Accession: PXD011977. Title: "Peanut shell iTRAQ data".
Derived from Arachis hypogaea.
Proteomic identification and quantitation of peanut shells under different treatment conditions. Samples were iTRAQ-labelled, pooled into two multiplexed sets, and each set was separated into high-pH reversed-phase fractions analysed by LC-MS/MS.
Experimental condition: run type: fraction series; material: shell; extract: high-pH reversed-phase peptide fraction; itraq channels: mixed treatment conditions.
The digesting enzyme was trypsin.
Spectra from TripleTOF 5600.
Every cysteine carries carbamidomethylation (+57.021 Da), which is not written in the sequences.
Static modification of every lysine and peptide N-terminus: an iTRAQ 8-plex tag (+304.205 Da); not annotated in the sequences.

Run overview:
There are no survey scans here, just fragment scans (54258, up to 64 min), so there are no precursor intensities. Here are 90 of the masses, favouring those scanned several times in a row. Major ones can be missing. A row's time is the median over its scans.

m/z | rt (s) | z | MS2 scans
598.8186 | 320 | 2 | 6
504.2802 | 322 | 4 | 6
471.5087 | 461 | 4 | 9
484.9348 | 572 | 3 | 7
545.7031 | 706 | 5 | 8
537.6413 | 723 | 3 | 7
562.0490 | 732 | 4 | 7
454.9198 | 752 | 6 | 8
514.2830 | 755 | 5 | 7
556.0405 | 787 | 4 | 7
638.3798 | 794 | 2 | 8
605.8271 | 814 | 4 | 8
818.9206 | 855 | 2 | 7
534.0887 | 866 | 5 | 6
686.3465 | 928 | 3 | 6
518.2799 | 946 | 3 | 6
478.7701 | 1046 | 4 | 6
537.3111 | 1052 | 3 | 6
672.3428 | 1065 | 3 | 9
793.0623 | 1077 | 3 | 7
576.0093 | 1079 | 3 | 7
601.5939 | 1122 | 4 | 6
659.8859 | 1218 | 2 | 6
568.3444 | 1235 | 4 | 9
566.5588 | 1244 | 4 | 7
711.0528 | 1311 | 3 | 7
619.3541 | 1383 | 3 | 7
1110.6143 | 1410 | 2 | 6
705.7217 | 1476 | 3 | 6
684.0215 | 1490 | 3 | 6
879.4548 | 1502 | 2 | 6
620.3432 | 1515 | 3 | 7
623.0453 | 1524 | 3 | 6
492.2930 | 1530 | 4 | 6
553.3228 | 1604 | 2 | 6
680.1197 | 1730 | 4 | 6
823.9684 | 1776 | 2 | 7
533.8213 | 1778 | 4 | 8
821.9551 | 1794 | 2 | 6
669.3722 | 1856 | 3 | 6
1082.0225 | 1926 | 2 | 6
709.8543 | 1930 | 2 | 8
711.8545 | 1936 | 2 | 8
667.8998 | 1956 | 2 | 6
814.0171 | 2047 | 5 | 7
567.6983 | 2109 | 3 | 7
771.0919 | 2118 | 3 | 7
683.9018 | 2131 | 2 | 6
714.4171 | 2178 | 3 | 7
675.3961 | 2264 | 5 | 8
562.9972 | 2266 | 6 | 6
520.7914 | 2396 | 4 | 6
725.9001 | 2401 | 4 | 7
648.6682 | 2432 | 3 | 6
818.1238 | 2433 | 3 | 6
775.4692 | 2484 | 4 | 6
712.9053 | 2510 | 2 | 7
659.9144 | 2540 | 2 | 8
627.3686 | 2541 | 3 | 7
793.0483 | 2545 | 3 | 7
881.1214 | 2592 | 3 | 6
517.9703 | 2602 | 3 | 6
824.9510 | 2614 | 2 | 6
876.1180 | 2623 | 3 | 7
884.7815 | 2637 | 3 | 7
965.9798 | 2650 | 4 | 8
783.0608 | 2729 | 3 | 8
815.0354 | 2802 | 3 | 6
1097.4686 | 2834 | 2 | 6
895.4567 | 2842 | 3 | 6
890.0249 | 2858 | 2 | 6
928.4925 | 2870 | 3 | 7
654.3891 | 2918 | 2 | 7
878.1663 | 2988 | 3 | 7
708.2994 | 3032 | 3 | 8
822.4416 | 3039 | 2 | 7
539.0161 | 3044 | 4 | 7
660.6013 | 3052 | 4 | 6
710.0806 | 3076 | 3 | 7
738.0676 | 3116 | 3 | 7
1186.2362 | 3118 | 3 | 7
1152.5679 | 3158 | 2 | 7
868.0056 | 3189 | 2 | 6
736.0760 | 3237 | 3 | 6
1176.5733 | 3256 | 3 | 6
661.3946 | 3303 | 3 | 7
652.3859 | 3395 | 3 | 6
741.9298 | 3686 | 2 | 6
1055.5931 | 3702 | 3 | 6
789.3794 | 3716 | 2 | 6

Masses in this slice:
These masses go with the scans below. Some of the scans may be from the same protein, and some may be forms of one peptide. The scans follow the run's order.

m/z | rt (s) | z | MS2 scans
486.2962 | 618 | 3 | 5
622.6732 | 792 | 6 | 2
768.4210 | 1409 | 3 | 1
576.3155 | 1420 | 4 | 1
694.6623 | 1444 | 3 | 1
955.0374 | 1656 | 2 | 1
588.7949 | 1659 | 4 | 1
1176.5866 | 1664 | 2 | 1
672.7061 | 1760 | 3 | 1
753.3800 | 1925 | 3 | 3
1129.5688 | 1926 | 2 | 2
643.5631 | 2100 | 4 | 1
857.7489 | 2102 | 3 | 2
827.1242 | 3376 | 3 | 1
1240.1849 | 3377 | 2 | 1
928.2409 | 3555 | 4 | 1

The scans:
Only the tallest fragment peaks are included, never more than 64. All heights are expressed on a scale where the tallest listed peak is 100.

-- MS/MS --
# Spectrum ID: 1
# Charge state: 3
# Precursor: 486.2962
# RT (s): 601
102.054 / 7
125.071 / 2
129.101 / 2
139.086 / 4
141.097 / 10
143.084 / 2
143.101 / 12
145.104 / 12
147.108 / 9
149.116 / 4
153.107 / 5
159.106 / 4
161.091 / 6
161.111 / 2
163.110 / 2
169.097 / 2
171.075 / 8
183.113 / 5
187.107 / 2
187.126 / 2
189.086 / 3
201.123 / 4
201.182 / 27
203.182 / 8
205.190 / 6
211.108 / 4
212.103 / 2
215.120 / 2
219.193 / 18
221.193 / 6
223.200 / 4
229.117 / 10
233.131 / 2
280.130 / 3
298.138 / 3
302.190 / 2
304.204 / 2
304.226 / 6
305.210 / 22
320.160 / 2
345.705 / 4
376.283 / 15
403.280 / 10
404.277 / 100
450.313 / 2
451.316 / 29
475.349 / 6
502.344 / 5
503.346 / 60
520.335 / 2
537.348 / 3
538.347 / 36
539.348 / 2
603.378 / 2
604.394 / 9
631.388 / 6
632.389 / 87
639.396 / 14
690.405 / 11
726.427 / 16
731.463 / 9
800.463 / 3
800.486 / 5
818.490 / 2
Ions assigned:
* 451.316 = y1 +K
* 538.347 = y2 +S
* 639.396 = y3 +T
* 726.427 = y4 +S
* 404.277 = b1 +V
* 503.346 = b2 +V
* 632.389 = b3 +E
* 731.463 = b4 +V
* 818.490 = b5 +S
* 520.335 = y2-H2O
* 800.486 = b5-H2O
* 376.283 = a1
* 475.349 = a2
* 604.394 = a3
* 161.091 = ST-CO internal
* 169.097 = VS-H2O internal
* 171.075 = ST-H2O internal
* 187.107 = VS internal
* 189.086 = ST internal
* 201.123 = VE-CO internal
* 211.108 = VE-H2O internal
* 229.117 = VE internal
* 102.054 = imm E
* 305.210 = cleaved tag
* 539.348 = y2 isotope
Potential peptides: {"VVEVSTSK": "very strong, 99%"}

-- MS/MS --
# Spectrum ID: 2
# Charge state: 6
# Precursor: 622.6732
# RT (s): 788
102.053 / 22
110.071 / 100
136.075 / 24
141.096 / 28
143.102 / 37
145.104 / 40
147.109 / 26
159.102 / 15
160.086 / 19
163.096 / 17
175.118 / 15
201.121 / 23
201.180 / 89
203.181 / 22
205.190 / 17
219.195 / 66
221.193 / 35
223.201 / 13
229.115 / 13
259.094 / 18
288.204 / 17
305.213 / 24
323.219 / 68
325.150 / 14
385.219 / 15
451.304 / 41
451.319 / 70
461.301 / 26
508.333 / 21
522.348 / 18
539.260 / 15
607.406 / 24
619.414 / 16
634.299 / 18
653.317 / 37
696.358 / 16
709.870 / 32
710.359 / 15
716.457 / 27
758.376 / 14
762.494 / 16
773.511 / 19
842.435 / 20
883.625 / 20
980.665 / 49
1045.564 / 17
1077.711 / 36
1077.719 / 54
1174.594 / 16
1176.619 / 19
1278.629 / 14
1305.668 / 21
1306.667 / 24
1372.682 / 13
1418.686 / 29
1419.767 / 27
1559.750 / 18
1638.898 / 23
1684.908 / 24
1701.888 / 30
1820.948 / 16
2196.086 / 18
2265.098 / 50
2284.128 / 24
Ions assigned:
* 451.319 = y1 +K
* 883.625 = y2 +K
* 980.665 = y3 +P
* 1077.719 = y4 +P
* 1176.619 = b8
* 1305.668 = b9 +E
* 653.317 = b9(2+)
* 709.870 = b10(2+) +I
* 1701.888 = b13 +PVS
* 2196.086 = b17
* 842.435 = b20(3+) +SLE
* 1820.948 = b14-H2O
* 2265.098 = b18-H2O
* 110.071 = imm H
* 305.213 = cleaved tag
* 1306.667 = b9 isotope
Potential peptides: {"QN[Ammonia-loss]VAHTTHEIPVSHVEESLEEPPKK": "very weak, 20%", "Q[Ammonia-loss]NVAHTTHEIPVSHVEESLEEPPKK": "very weak, 15%", "none of these": "moderate, 65%"}

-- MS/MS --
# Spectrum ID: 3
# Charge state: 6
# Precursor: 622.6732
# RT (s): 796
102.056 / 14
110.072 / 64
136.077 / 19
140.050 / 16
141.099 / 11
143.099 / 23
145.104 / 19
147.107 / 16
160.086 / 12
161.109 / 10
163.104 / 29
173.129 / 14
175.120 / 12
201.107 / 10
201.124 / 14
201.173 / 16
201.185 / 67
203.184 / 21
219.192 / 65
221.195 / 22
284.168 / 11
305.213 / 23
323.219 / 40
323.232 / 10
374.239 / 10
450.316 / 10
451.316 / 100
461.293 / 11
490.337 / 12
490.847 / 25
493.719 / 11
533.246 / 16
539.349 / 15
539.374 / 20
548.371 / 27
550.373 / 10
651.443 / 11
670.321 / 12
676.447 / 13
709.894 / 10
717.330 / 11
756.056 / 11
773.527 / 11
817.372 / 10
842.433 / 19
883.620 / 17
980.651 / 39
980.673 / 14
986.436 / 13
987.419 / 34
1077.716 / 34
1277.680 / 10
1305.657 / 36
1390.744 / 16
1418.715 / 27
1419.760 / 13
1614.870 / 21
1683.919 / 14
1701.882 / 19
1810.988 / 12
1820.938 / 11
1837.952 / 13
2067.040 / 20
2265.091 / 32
Ions assigned:
* 451.316 = y1 +K
* 883.620 = y2 +K
* 980.673 = y3 +P
* 490.847 = y3(2+)
* 1077.716 = y4 +P
* 539.374 = y4(2+)
* 1305.657 = b9
* 1418.715 = b10 +I
* 1614.870 = b12 +PV
* 1701.882 = b13 +S
* 2067.040 = b16 +HVE
* 842.433 = b20(3+)
* 1820.938 = b14-H2O
* 2265.091 = b18-H2O
* 1390.744 = a10
* 102.056 = imm E
* 110.072 = imm H
* 305.213 = cleaved tag
Potential peptides: {"QN[Ammonia-loss]VAHTTHEIPVSHVEESLEEPPKK": "very weak, 20%", "Q[Ammonia-loss]NVAHTTHEIPVSHVEESLEEPPKK": "very weak, 15%", "none of these": "moderate, 65%"}

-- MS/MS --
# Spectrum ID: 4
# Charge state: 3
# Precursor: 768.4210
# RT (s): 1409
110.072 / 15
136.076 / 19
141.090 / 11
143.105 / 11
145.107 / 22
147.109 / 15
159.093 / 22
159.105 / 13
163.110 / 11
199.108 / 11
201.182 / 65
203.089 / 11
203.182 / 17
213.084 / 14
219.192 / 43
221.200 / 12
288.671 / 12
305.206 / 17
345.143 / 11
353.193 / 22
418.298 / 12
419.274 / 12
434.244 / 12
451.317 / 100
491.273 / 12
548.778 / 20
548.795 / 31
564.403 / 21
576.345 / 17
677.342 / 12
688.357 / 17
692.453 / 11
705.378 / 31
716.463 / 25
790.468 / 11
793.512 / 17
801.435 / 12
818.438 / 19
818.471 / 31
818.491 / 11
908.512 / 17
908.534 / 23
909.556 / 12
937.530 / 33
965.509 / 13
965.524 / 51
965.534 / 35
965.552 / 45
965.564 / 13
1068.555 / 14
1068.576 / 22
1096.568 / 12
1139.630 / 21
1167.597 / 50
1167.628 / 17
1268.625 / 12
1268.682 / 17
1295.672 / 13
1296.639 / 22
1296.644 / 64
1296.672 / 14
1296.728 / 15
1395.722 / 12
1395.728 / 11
Ions assigned:
* 451.317 = y1 +K
* 564.403 = y2 +L
* 692.453 = y3 +Q
* 793.512 = y4 +T
* 908.534 = y5 +N[Deamidated]
* 576.345 = b2 +RD
* 288.671 = b2(2+)
* 705.378 = b3 +E
* 353.193 = b3(2+)
* 818.471 = b4 +L
* 965.534 = b5 +F
* 1096.568 = b6 +M
* 548.795 = b6(2+)
* 1167.628 = b7 +A
* 1296.644 = b8 +E
* 1395.722 = b9 +V
* 688.357 = b3-NH3
* 801.435 = b4-NH3
* 790.468 = a4
* 1068.576 = a6
Potential peptides: {"RDELFMAEVN[Deamidated]TQLK": "very strong, 98%"}

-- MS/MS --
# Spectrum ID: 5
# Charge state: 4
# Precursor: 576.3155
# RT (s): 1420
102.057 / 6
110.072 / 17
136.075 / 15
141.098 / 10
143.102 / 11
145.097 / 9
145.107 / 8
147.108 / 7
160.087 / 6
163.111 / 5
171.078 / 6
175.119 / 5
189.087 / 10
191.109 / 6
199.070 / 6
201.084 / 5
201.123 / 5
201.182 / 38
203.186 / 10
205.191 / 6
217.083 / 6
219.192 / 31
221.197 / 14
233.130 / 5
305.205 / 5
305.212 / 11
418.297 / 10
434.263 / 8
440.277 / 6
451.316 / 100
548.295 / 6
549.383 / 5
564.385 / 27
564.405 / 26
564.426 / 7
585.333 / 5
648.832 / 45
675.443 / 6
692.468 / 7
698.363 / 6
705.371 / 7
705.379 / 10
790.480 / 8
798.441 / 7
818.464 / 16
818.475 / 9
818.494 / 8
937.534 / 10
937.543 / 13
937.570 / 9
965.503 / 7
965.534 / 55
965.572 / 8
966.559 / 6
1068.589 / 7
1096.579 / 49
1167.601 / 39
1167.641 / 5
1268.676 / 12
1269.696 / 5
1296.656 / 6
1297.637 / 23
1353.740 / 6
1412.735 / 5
Relative to scan 4, this peptide measures about 1.01 Da lighter. Shared peaks include scan 4's b4, b5, b6, b7, b8, y1, y2 and y3.
Ions assigned:
* 451.316 = y1 +K
* 564.405 = y2 +L
* 692.468 = y3 +Q
* 705.379 = b3 +RDE
* 818.464 = b4 +L
* 965.534 = b5 +F
* 1096.579 = b6 +M
* 1167.601 = b7 +A
* 1296.656 = b8 +E
* 648.832 = b8(2+)
* 698.363 = b9(2+) +V
* 675.443 = y3-NH3
* 937.543 = a5
* 305.212 = cleaved tag
Potential peptides: {"RDELFMAEVNTQLK": "strong, 90%"}

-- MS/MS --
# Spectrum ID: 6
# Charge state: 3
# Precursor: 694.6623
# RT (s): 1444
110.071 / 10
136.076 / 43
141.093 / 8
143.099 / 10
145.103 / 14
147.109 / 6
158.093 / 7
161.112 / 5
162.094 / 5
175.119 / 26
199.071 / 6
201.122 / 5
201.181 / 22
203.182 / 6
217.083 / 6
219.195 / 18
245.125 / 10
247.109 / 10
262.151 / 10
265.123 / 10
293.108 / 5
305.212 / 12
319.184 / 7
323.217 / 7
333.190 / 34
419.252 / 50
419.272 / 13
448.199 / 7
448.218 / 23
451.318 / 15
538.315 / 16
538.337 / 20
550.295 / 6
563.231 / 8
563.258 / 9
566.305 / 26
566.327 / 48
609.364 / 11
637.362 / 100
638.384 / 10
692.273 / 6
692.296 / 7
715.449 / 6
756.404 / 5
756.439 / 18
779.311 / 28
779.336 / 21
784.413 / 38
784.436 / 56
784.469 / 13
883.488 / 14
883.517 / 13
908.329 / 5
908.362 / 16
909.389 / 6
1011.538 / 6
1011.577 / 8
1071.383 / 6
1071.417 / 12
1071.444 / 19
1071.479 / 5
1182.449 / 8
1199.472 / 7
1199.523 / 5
Ions assigned:
* 175.119 = y1 +R
* 262.151 = y2 +S
* 333.190 = y3 +A
* 448.218 = y4 +D
* 563.231 = y5 +D
* 692.273 = y6 +E
* 779.311 = y7 +S
* 908.362 = y8 +E
* 1071.417 = y9 +Y
* 1199.472 = y10 +Q
* 419.252 = b1 +N
* 566.327 = b2 +F
* 637.362 = b3 +A
* 784.436 = b4 +F
* 883.488 = b5 +V
* 1011.538 = b6 +Q
* 158.093 = y1-NH3
* 245.125 = y2-NH3
* 1182.449 = y10-NH3
* 538.337 = a2
* 609.364 = a3
* 199.071 = ES-H2O internal
* 217.083 = ES internal
* 136.076 = imm Y
* 305.212 = cleaved tag
Potential peptides: {"NFAFVQYESEDDASR": "very strong, 99%"}

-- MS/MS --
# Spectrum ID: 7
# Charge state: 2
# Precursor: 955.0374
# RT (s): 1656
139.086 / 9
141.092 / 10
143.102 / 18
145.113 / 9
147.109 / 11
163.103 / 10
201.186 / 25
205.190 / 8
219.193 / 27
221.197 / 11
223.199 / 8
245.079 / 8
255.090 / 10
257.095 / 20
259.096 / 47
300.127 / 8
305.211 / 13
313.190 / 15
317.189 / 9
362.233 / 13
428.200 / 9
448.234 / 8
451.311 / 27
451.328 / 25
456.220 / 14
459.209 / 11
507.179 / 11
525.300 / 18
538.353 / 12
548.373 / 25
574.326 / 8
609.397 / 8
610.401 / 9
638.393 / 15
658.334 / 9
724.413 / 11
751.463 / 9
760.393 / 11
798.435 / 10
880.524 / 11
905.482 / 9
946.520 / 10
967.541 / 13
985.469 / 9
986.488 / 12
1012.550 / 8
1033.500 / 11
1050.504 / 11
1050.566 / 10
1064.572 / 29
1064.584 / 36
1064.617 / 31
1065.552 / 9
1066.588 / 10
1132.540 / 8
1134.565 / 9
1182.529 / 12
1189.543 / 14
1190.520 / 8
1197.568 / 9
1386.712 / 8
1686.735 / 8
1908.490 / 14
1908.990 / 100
Ions assigned:
* 451.311 = y1 +K
* 548.373 = y2 +P
* 362.233 = b1 +G
* 525.300 = b2 +Y
* 638.393 = b3 +L
* 751.463 = b4 +L
* 1012.550 = b6 +TC
* 880.524 = y5-NH3
* 946.520 = p-NH3(2+)
* 305.211 = cleaved tag
Potential peptides: {"GYLLTCVSYPK": "strong, 90%"}

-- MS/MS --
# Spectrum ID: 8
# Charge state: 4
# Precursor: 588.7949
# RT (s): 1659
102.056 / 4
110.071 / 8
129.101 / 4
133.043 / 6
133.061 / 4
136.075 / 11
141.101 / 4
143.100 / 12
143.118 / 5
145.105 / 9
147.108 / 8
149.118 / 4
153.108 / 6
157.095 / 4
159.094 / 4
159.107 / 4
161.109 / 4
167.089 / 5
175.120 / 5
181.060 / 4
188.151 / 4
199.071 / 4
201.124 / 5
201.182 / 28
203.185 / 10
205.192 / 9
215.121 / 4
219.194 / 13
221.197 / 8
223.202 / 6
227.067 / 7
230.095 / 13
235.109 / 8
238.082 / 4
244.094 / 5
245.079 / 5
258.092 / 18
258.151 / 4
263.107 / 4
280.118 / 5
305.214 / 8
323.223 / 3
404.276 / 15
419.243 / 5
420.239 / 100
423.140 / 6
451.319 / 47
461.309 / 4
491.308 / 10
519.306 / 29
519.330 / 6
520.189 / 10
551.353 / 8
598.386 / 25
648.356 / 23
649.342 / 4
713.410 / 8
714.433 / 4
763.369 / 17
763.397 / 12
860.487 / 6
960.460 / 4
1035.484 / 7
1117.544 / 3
Ions assigned:
* 451.319 = y1 +K
* 598.386 = y2 +F
* 713.410 = y3 +D
* 860.487 = y4 +F
* 1117.544 = y6 +PC
* 420.239 = b1 +D
* 519.306 = b2 +V
* 648.356 = b3 +E
* 763.369 = b4 +D
* 1035.484 = b7 +QSG
* 960.460 = b6-H2O
* 491.308 = a2
* 201.124 = LS internal
* 230.095 = PC-CO internal
* 244.094 = DQ internal
* 258.092 = PC internal
* 520.189 = PCFD internal
* 102.056 = imm E
* 133.043 = imm C(cam)
* 305.214 = cleaved tag
Potential peptides: {"DVEDQSGLSPCFDFK": "very strong, 99%"}

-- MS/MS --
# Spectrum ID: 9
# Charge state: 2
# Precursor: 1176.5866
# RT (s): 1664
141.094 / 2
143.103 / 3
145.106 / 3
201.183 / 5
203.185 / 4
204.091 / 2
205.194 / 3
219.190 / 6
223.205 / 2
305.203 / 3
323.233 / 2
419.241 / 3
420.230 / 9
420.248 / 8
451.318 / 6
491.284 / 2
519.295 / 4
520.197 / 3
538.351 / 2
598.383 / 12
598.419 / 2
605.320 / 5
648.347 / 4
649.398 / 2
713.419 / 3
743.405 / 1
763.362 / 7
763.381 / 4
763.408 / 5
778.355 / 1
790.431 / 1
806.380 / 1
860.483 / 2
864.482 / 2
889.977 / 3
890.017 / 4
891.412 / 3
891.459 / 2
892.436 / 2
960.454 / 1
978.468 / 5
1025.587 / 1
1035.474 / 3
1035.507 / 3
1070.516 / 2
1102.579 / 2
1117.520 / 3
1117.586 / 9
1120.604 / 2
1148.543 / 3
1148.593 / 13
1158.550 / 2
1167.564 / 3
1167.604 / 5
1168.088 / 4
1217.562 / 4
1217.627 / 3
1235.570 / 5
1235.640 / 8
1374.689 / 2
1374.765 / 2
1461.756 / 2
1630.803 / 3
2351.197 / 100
The same neutral mass as scan 8, at another charge and at about the same time. Shared peaks include scan 8's b3, b4, b7, y1, y2, y3 and y4.
Ions assigned:
* 451.318 = y1 +K
* 598.383 = y2 +F
* 713.419 = y3 +D
* 860.483 = y4 +F
* 1117.586 = y6 +PC
* 1374.689 = y9 +GLS
* 1461.756 = y10 +S
* 648.347 = b3 +DVE
* 763.381 = b4 +D
* 978.468 = b6 +QS
* 1035.474 = b7 +G
* 1148.593 = b8 +L
* 960.454 = b6-H2O
* 1167.564 = p-H2O(2+)
* 1168.088 = p-NH3(2+)
Potential peptides: {"DVEDQSGLSPCFDFK": "very strong, 99%"}

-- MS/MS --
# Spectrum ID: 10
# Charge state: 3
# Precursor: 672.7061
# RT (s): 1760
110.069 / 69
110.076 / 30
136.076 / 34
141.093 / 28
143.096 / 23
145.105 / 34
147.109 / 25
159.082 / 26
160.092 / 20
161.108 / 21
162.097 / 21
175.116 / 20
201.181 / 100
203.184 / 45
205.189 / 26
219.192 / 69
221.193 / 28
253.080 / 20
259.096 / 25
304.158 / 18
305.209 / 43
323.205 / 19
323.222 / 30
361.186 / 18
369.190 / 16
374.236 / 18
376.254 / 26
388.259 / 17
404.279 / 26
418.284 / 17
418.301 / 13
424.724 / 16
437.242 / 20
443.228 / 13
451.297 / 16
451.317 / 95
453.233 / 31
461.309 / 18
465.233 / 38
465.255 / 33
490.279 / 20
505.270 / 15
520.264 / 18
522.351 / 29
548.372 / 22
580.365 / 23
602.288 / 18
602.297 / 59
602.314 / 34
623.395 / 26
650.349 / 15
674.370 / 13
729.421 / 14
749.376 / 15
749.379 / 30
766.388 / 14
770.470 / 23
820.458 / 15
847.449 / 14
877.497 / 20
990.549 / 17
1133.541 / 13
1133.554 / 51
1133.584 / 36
Ions assigned:
* 451.317 = y1 +K
* 522.351 = y2 +A
* 623.395 = y3 +T
* 770.470 = y4 +F
* 602.297 = b2 +CH
* 749.376 = b3 +F
* 424.724 = b4(2+) +V
* 453.233 = b5(2+) +G
* 1133.584 = b7 +ID
* 437.242 = a1
* 110.069 = imm H
Potential peptides: {"CHFVGIDIFTAK": "very strong, 99%"}

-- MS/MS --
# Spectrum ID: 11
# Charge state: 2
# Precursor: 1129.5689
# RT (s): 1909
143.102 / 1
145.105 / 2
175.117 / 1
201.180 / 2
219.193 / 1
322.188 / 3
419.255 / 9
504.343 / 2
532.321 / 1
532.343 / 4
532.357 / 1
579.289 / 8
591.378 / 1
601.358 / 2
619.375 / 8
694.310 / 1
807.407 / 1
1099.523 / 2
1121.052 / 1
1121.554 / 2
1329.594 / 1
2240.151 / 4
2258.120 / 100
Ions assigned:
* 175.117 = y1 +R
* 322.188 = y2 +F
* 579.289 = y4 +QE
* 694.310 = y5 +D
* 807.407 = y6 +I
* 1099.523 = y8 +YE
* 1329.594 = y10 +TE
* 419.255 = b1 +N
* 532.343 = b2 +L
* 619.375 = b3 +S
* 601.358 = b3-H2O
* 504.343 = a2
* 591.378 = a3
* 1121.052 = p-NH3(2+)
* 2258.120 = p
* 1121.554 = p-NH3(2+) isotope
Potential peptides: {"NLSPNVTEYEIDQEFR": "very strong, 99%"}

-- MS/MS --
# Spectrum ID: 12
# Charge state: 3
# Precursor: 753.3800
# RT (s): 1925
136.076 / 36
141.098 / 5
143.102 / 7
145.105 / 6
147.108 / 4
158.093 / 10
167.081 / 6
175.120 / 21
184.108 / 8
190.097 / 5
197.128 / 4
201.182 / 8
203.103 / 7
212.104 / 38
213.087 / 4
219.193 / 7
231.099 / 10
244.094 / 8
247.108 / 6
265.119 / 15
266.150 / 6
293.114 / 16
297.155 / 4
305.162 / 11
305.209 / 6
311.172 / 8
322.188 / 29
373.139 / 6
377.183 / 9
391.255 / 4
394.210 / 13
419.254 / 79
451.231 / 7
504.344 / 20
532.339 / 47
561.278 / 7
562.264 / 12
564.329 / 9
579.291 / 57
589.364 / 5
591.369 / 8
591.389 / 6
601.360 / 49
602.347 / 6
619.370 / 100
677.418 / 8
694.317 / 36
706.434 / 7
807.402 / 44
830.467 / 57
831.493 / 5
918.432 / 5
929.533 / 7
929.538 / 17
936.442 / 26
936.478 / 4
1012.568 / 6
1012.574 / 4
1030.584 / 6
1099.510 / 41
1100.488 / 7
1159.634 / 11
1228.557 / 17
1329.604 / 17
Same neutral mass as scan 11, in a different charge state and at about the same time. The peaks in common include that scan's b3, y1, y2, y4, y5, y6, y8 and y10.
Ions assigned:
* 175.120 = y1 +R
* 322.188 = y2 +F
* 451.231 = y3 +E
* 579.291 = y4 +Q
* 694.317 = y5 +D
* 807.402 = y6 +I
* 936.442 = y7 +E
* 1099.510 = y8 +Y
* 1228.557 = y9 +E
* 1329.604 = y10 +T
* 419.254 = b1 +N
* 532.339 = b2 +L
* 619.370 = b3 +S
* 830.467 = b5 +PN
* 929.538 = b6 +V
* 1030.584 = b7 +T
* 1159.634 = b8 +E
* 158.093 = y1-NH3
* 305.162 = y2-NH3
* 561.278 = y4-H2O
* 562.264 = y4-NH3
* 918.432 = y7-H2O
* 601.360 = b3-H2O
* 602.347 = b3-NH3
* 1012.574 = b7-H2O
* 504.344 = a2
* 184.108 = PN-CO internal
* 203.103 = TE-CO internal
* 212.104 = PN internal
* 213.087 = TE-H2O internal
* 231.099 = TE internal
* 244.094 = DQ internal
* 265.119 = EY-CO internal
* 293.114 = EY internal
* 311.172 = PNV internal
* 373.139 = DQE internal
* 136.076 = imm Y
Potential peptides: {"NLSPNVTEYEIDQEFR": "very strong, 99%"}

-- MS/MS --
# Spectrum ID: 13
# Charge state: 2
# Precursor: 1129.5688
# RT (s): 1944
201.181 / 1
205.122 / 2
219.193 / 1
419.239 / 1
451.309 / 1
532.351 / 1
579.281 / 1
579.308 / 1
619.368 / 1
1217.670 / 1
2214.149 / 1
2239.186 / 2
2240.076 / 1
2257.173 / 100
Ions assigned:
* 579.281 = y4
* 619.368 = b3 +NLS
Potential peptides: {"NLSPNVTEYEIDQEFR": "weak, 60%", "none of these": "weak, 40%"}

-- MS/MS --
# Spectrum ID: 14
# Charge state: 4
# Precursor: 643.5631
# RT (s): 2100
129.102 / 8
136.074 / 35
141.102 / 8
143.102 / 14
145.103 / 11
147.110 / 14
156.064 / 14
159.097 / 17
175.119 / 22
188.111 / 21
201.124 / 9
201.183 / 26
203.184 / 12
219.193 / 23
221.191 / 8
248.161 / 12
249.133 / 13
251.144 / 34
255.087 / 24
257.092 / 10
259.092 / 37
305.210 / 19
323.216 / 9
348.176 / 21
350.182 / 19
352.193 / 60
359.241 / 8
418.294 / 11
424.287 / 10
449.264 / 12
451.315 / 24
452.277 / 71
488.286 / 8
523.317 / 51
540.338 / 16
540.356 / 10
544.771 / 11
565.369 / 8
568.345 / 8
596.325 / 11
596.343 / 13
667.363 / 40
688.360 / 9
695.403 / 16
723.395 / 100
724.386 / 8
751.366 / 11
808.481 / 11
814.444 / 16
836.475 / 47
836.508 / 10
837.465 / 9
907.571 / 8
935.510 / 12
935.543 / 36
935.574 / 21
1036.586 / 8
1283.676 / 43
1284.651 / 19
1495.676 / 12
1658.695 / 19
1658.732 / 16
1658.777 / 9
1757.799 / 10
Ions assigned:
* 175.119 = y1 +R
* 359.241 = y3 +AI
* 488.286 = y4 +E
* 688.360 = y6 +AE
* 544.771 = y9(2+) +ERD
* 1495.676 = y12 +YED
* 1658.732 = y13 +Y
* 1757.799 = y14 +V
* 449.264 = b2 +SG
* 596.343 = b3 +F
* 667.363 = b4 +A
* 814.444 = b5 +F
* 568.345 = a3
* 136.074 = imm Y
Potential peptides: {"SGFAFVYYEDERDAEEAIR": "very strong, 99%"}

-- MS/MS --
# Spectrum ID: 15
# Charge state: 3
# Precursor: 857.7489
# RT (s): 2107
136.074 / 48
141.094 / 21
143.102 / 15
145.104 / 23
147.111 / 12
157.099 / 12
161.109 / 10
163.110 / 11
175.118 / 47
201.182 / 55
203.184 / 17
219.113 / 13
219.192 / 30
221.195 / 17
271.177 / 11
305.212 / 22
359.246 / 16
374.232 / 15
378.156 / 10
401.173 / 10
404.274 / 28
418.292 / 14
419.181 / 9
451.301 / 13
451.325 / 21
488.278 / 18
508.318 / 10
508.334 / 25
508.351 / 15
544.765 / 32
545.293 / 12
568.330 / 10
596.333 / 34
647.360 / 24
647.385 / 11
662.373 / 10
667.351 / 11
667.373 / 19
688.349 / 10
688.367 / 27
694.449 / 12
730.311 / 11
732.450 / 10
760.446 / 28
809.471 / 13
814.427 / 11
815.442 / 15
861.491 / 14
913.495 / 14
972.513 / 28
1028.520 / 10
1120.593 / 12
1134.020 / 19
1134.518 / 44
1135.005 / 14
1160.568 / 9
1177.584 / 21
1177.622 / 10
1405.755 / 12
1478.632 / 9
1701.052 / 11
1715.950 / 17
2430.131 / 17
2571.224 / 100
Same neutral mass as scan 14, at another charge and at about the same time. The peaks in common include that scan's b3, b4, b5, y1, y3, y4, y6 and y9(2+).
Ions assigned:
* 175.118 = y1 +R
* 359.246 = y3 +AI
* 488.278 = y4 +E
* 688.367 = y6 +AE
* 544.765 = y9(2+) +ERD
* 596.333 = b3 +SGF
* 667.373 = b4 +A
* 814.427 = b5 +F
* 913.495 = b6 +V
* 271.177 = y2-NH3
* 1478.632 = y12-NH3
* 1134.020 = b17-NH3(2+)
* 568.330 = a3
* 2571.224 = p
* 401.173 = DER internal
* 136.074 = imm Y
* 305.212 = cleaved tag
* 1134.518 = b17-NH3(2+) isotope
Potential peptides: {"SGFAFVYYEDERDAEEAIR": "very strong, 99%"}

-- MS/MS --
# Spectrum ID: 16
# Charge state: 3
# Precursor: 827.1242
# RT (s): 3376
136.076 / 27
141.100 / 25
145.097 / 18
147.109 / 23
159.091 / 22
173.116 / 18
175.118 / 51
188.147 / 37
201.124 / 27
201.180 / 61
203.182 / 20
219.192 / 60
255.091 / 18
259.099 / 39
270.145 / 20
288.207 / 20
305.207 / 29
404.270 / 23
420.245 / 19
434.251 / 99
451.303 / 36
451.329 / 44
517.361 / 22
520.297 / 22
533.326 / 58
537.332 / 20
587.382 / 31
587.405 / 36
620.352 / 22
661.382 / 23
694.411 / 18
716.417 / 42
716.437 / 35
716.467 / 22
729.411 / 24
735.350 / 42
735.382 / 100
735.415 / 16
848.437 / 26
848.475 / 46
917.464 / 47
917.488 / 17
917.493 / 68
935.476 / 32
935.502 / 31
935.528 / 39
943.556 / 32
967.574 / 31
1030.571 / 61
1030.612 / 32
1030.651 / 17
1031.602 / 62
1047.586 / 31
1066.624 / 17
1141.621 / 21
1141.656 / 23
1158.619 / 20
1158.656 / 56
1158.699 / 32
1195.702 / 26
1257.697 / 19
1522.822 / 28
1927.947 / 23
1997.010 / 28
Ions assigned:
* 175.118 = y1 +R
* 288.207 = y2 +L
* 587.382 = y5 +SLV
* 716.437 = y6 +E
* 943.556 = y8 +NI
* 1030.571 = y9 +S
* 1158.656 = y10 +Q
* 1257.697 = y11 +V
* 434.251 = b1 +E
* 533.326 = b2 +V
* 620.352 = b3 +S
* 735.382 = b4 +D
* 848.475 = b5 +L
* 935.502 = b6 +S
* 1141.621 = y10-NH3
* 917.488 = b6-H2O
Potential peptides: {"EVSDLSLSSVQSNIESLVLR": "very strong, 99%"}

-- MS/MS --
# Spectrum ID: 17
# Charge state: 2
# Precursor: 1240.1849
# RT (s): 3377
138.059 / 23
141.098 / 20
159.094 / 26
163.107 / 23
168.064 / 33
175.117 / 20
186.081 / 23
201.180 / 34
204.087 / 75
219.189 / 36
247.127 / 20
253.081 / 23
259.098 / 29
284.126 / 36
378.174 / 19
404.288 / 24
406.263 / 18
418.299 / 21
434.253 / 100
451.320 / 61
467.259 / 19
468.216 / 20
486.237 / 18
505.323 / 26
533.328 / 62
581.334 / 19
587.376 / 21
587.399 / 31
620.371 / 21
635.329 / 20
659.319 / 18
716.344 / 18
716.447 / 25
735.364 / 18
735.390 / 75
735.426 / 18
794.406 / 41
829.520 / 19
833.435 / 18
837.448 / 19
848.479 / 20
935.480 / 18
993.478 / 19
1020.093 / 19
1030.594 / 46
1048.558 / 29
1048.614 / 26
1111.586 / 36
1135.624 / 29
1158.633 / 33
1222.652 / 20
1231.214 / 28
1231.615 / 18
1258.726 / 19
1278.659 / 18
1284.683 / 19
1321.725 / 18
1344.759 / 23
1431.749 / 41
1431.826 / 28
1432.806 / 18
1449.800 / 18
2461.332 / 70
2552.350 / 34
Same neutral mass as scan 16, at another charge and at about the same time. Recurring here: scan 16's b1, b2, b4, b5, y1, y6 and y9.
Ions assigned:
* 175.117 = y1 +R
* 587.399 = y5
* 716.447 = y6 +E
* 829.520 = y7 +I
* 1030.594 = y9 +SN
* 1344.759 = y12 +SVQ
* 434.253 = b1 +E
* 533.328 = b2 +V
* 620.371 = b3 +S
* 735.390 = b4 +D
* 848.479 = b5 +L
* 1135.624 = b8 +SLS
* 1222.652 = b9 +S
* 1321.725 = b10 +V
* 1449.800 = b11 +Q
* 1431.749 = b11-H2O
* 406.263 = a1
* 505.323 = a2
Potential peptides: {"EVSDLSLSSVQSNIESLVLR": "very strong, 99%"}

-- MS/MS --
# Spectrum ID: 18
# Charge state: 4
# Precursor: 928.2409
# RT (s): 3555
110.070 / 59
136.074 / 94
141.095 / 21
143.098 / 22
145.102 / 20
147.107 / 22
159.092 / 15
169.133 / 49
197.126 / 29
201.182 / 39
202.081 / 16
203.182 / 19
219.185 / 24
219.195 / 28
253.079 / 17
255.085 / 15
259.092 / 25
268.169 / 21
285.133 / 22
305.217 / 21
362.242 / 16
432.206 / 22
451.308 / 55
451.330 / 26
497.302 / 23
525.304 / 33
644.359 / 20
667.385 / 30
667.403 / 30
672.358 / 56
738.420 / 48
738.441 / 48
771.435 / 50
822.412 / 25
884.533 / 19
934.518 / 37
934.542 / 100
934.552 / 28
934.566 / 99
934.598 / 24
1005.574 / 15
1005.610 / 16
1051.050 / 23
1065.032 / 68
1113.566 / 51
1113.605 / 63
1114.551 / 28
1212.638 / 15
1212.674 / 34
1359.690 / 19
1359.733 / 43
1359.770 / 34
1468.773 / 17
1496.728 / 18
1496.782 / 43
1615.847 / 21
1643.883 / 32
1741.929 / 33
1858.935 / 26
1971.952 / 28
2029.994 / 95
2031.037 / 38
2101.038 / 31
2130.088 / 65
Ions assigned:
* 667.385 = y3 +SEK
* 738.420 = y4 +A
* 934.552 = y6 +PV
* 1005.574 = y7 +A
* 525.304 = b2 +GY
* 672.358 = b3 +F
* 771.435 = b4 +V
* 884.533 = b5 +L
* 1113.605 = b7 +ND
* 1212.674 = b8 +V
* 1359.733 = b9 +F
* 1496.782 = b10 +H
* 1643.883 = b11 +F
* 2029.994 = b15
* 1065.032 = b16(2+) +V
* 1114.551 = b17(2+) +V
* 497.302 = a2
* 644.359 = a3
* 1615.847 = a11
* 432.206 = FHF internal
* 110.070 = imm H
* 136.074 = imm Y
Potential peptides: {"GYFVLNDVFHFVDDGVVYSNLAPVASEK": "very strong, 99%"}

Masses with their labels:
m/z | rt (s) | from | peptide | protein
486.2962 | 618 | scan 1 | VVEVSTSK | IF5A
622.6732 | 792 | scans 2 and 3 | QN[Ammonia-loss]VAHTTHEIPVSHVEESLEEPPKK (only a guess) | G3BP-like protein (A0A445CPT4), if the peptide is right
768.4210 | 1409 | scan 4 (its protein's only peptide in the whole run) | RDELFMAEVN[Deamidated]TQLK | Mitochondrial outer membrane protein porin (A0A444X7Z4) (rests on one peptide)
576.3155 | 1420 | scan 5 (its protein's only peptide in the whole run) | RDELFMAEVNTQLK | Mitochondrial outer membrane protein porin (A0A444X7Z4) (rests on one peptide)
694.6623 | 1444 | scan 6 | NFAFVQYESEDDASR | RRM domain-containing protein (A0A445BFZ2)
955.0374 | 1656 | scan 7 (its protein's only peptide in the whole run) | GYLLTCVSYPK | Ferredoxin (A0A445BEF4) (rests on one peptide)
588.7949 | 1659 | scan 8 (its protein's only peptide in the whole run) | DVEDQSGLSPCFDFK | Peptidase A1 domain-containing protein (A0A444YPT7) (rests on one peptide)
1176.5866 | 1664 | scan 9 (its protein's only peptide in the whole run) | DVEDQSGLSPCFDFK | Peptidase A1 domain-containing protein (A0A444YPT7) (rests on one peptide)
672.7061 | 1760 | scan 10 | CHFVGIDIFTAK | IF5A
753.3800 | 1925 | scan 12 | NLSPNVTEYEIDQEFR | G3BP-like protein (A0A445CPT4)
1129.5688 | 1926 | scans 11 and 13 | NLSPNVTEYEIDQEFR | G3BP-like protein (A0A445CPT4)
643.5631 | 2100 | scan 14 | SGFAFVYYEDERDAEEAIR | a variant or close relative of RRM domain-containing protein (A0A445BFZ2)
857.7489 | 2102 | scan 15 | SGFAFVYYEDERDAEEAIR | a variant or close relative of RRM domain-containing protein (A0A445BFZ2)
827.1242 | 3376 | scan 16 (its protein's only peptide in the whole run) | EVSDLSLSSVQSNIESLVLR | TOP6A (rests on one peptide)
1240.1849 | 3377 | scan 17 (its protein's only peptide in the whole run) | EVSDLSLSSVQSNIESLVLR | TOP6A (rests on one peptide)
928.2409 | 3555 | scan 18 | GYFVLNDVFHFVDDGVVYSNLAPVASEK | G3BP-like protein (A0A445CPT4)

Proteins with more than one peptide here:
- Scans 1 and 10: 2 peptides of Eukaryotic translation initiation factor 5A (IF5A, J7LMM2). These scans cover residues 42-49 and 58-69 of its 160 residues.
- Scans 6, 14 and 15: 2 peptides of RRM domain-containing protein (Ahy_A09g042456, A0A445BFZ2) or of its close relatives.
- Scans 11, 12 and 18: 2 peptides of G3BP-like protein (Ahy_A06g027802, A0A445CPT4). These scans cover residues 103-130 and 306-321 of its 465 residues. Scans 2, 3 and 13 may belong here too.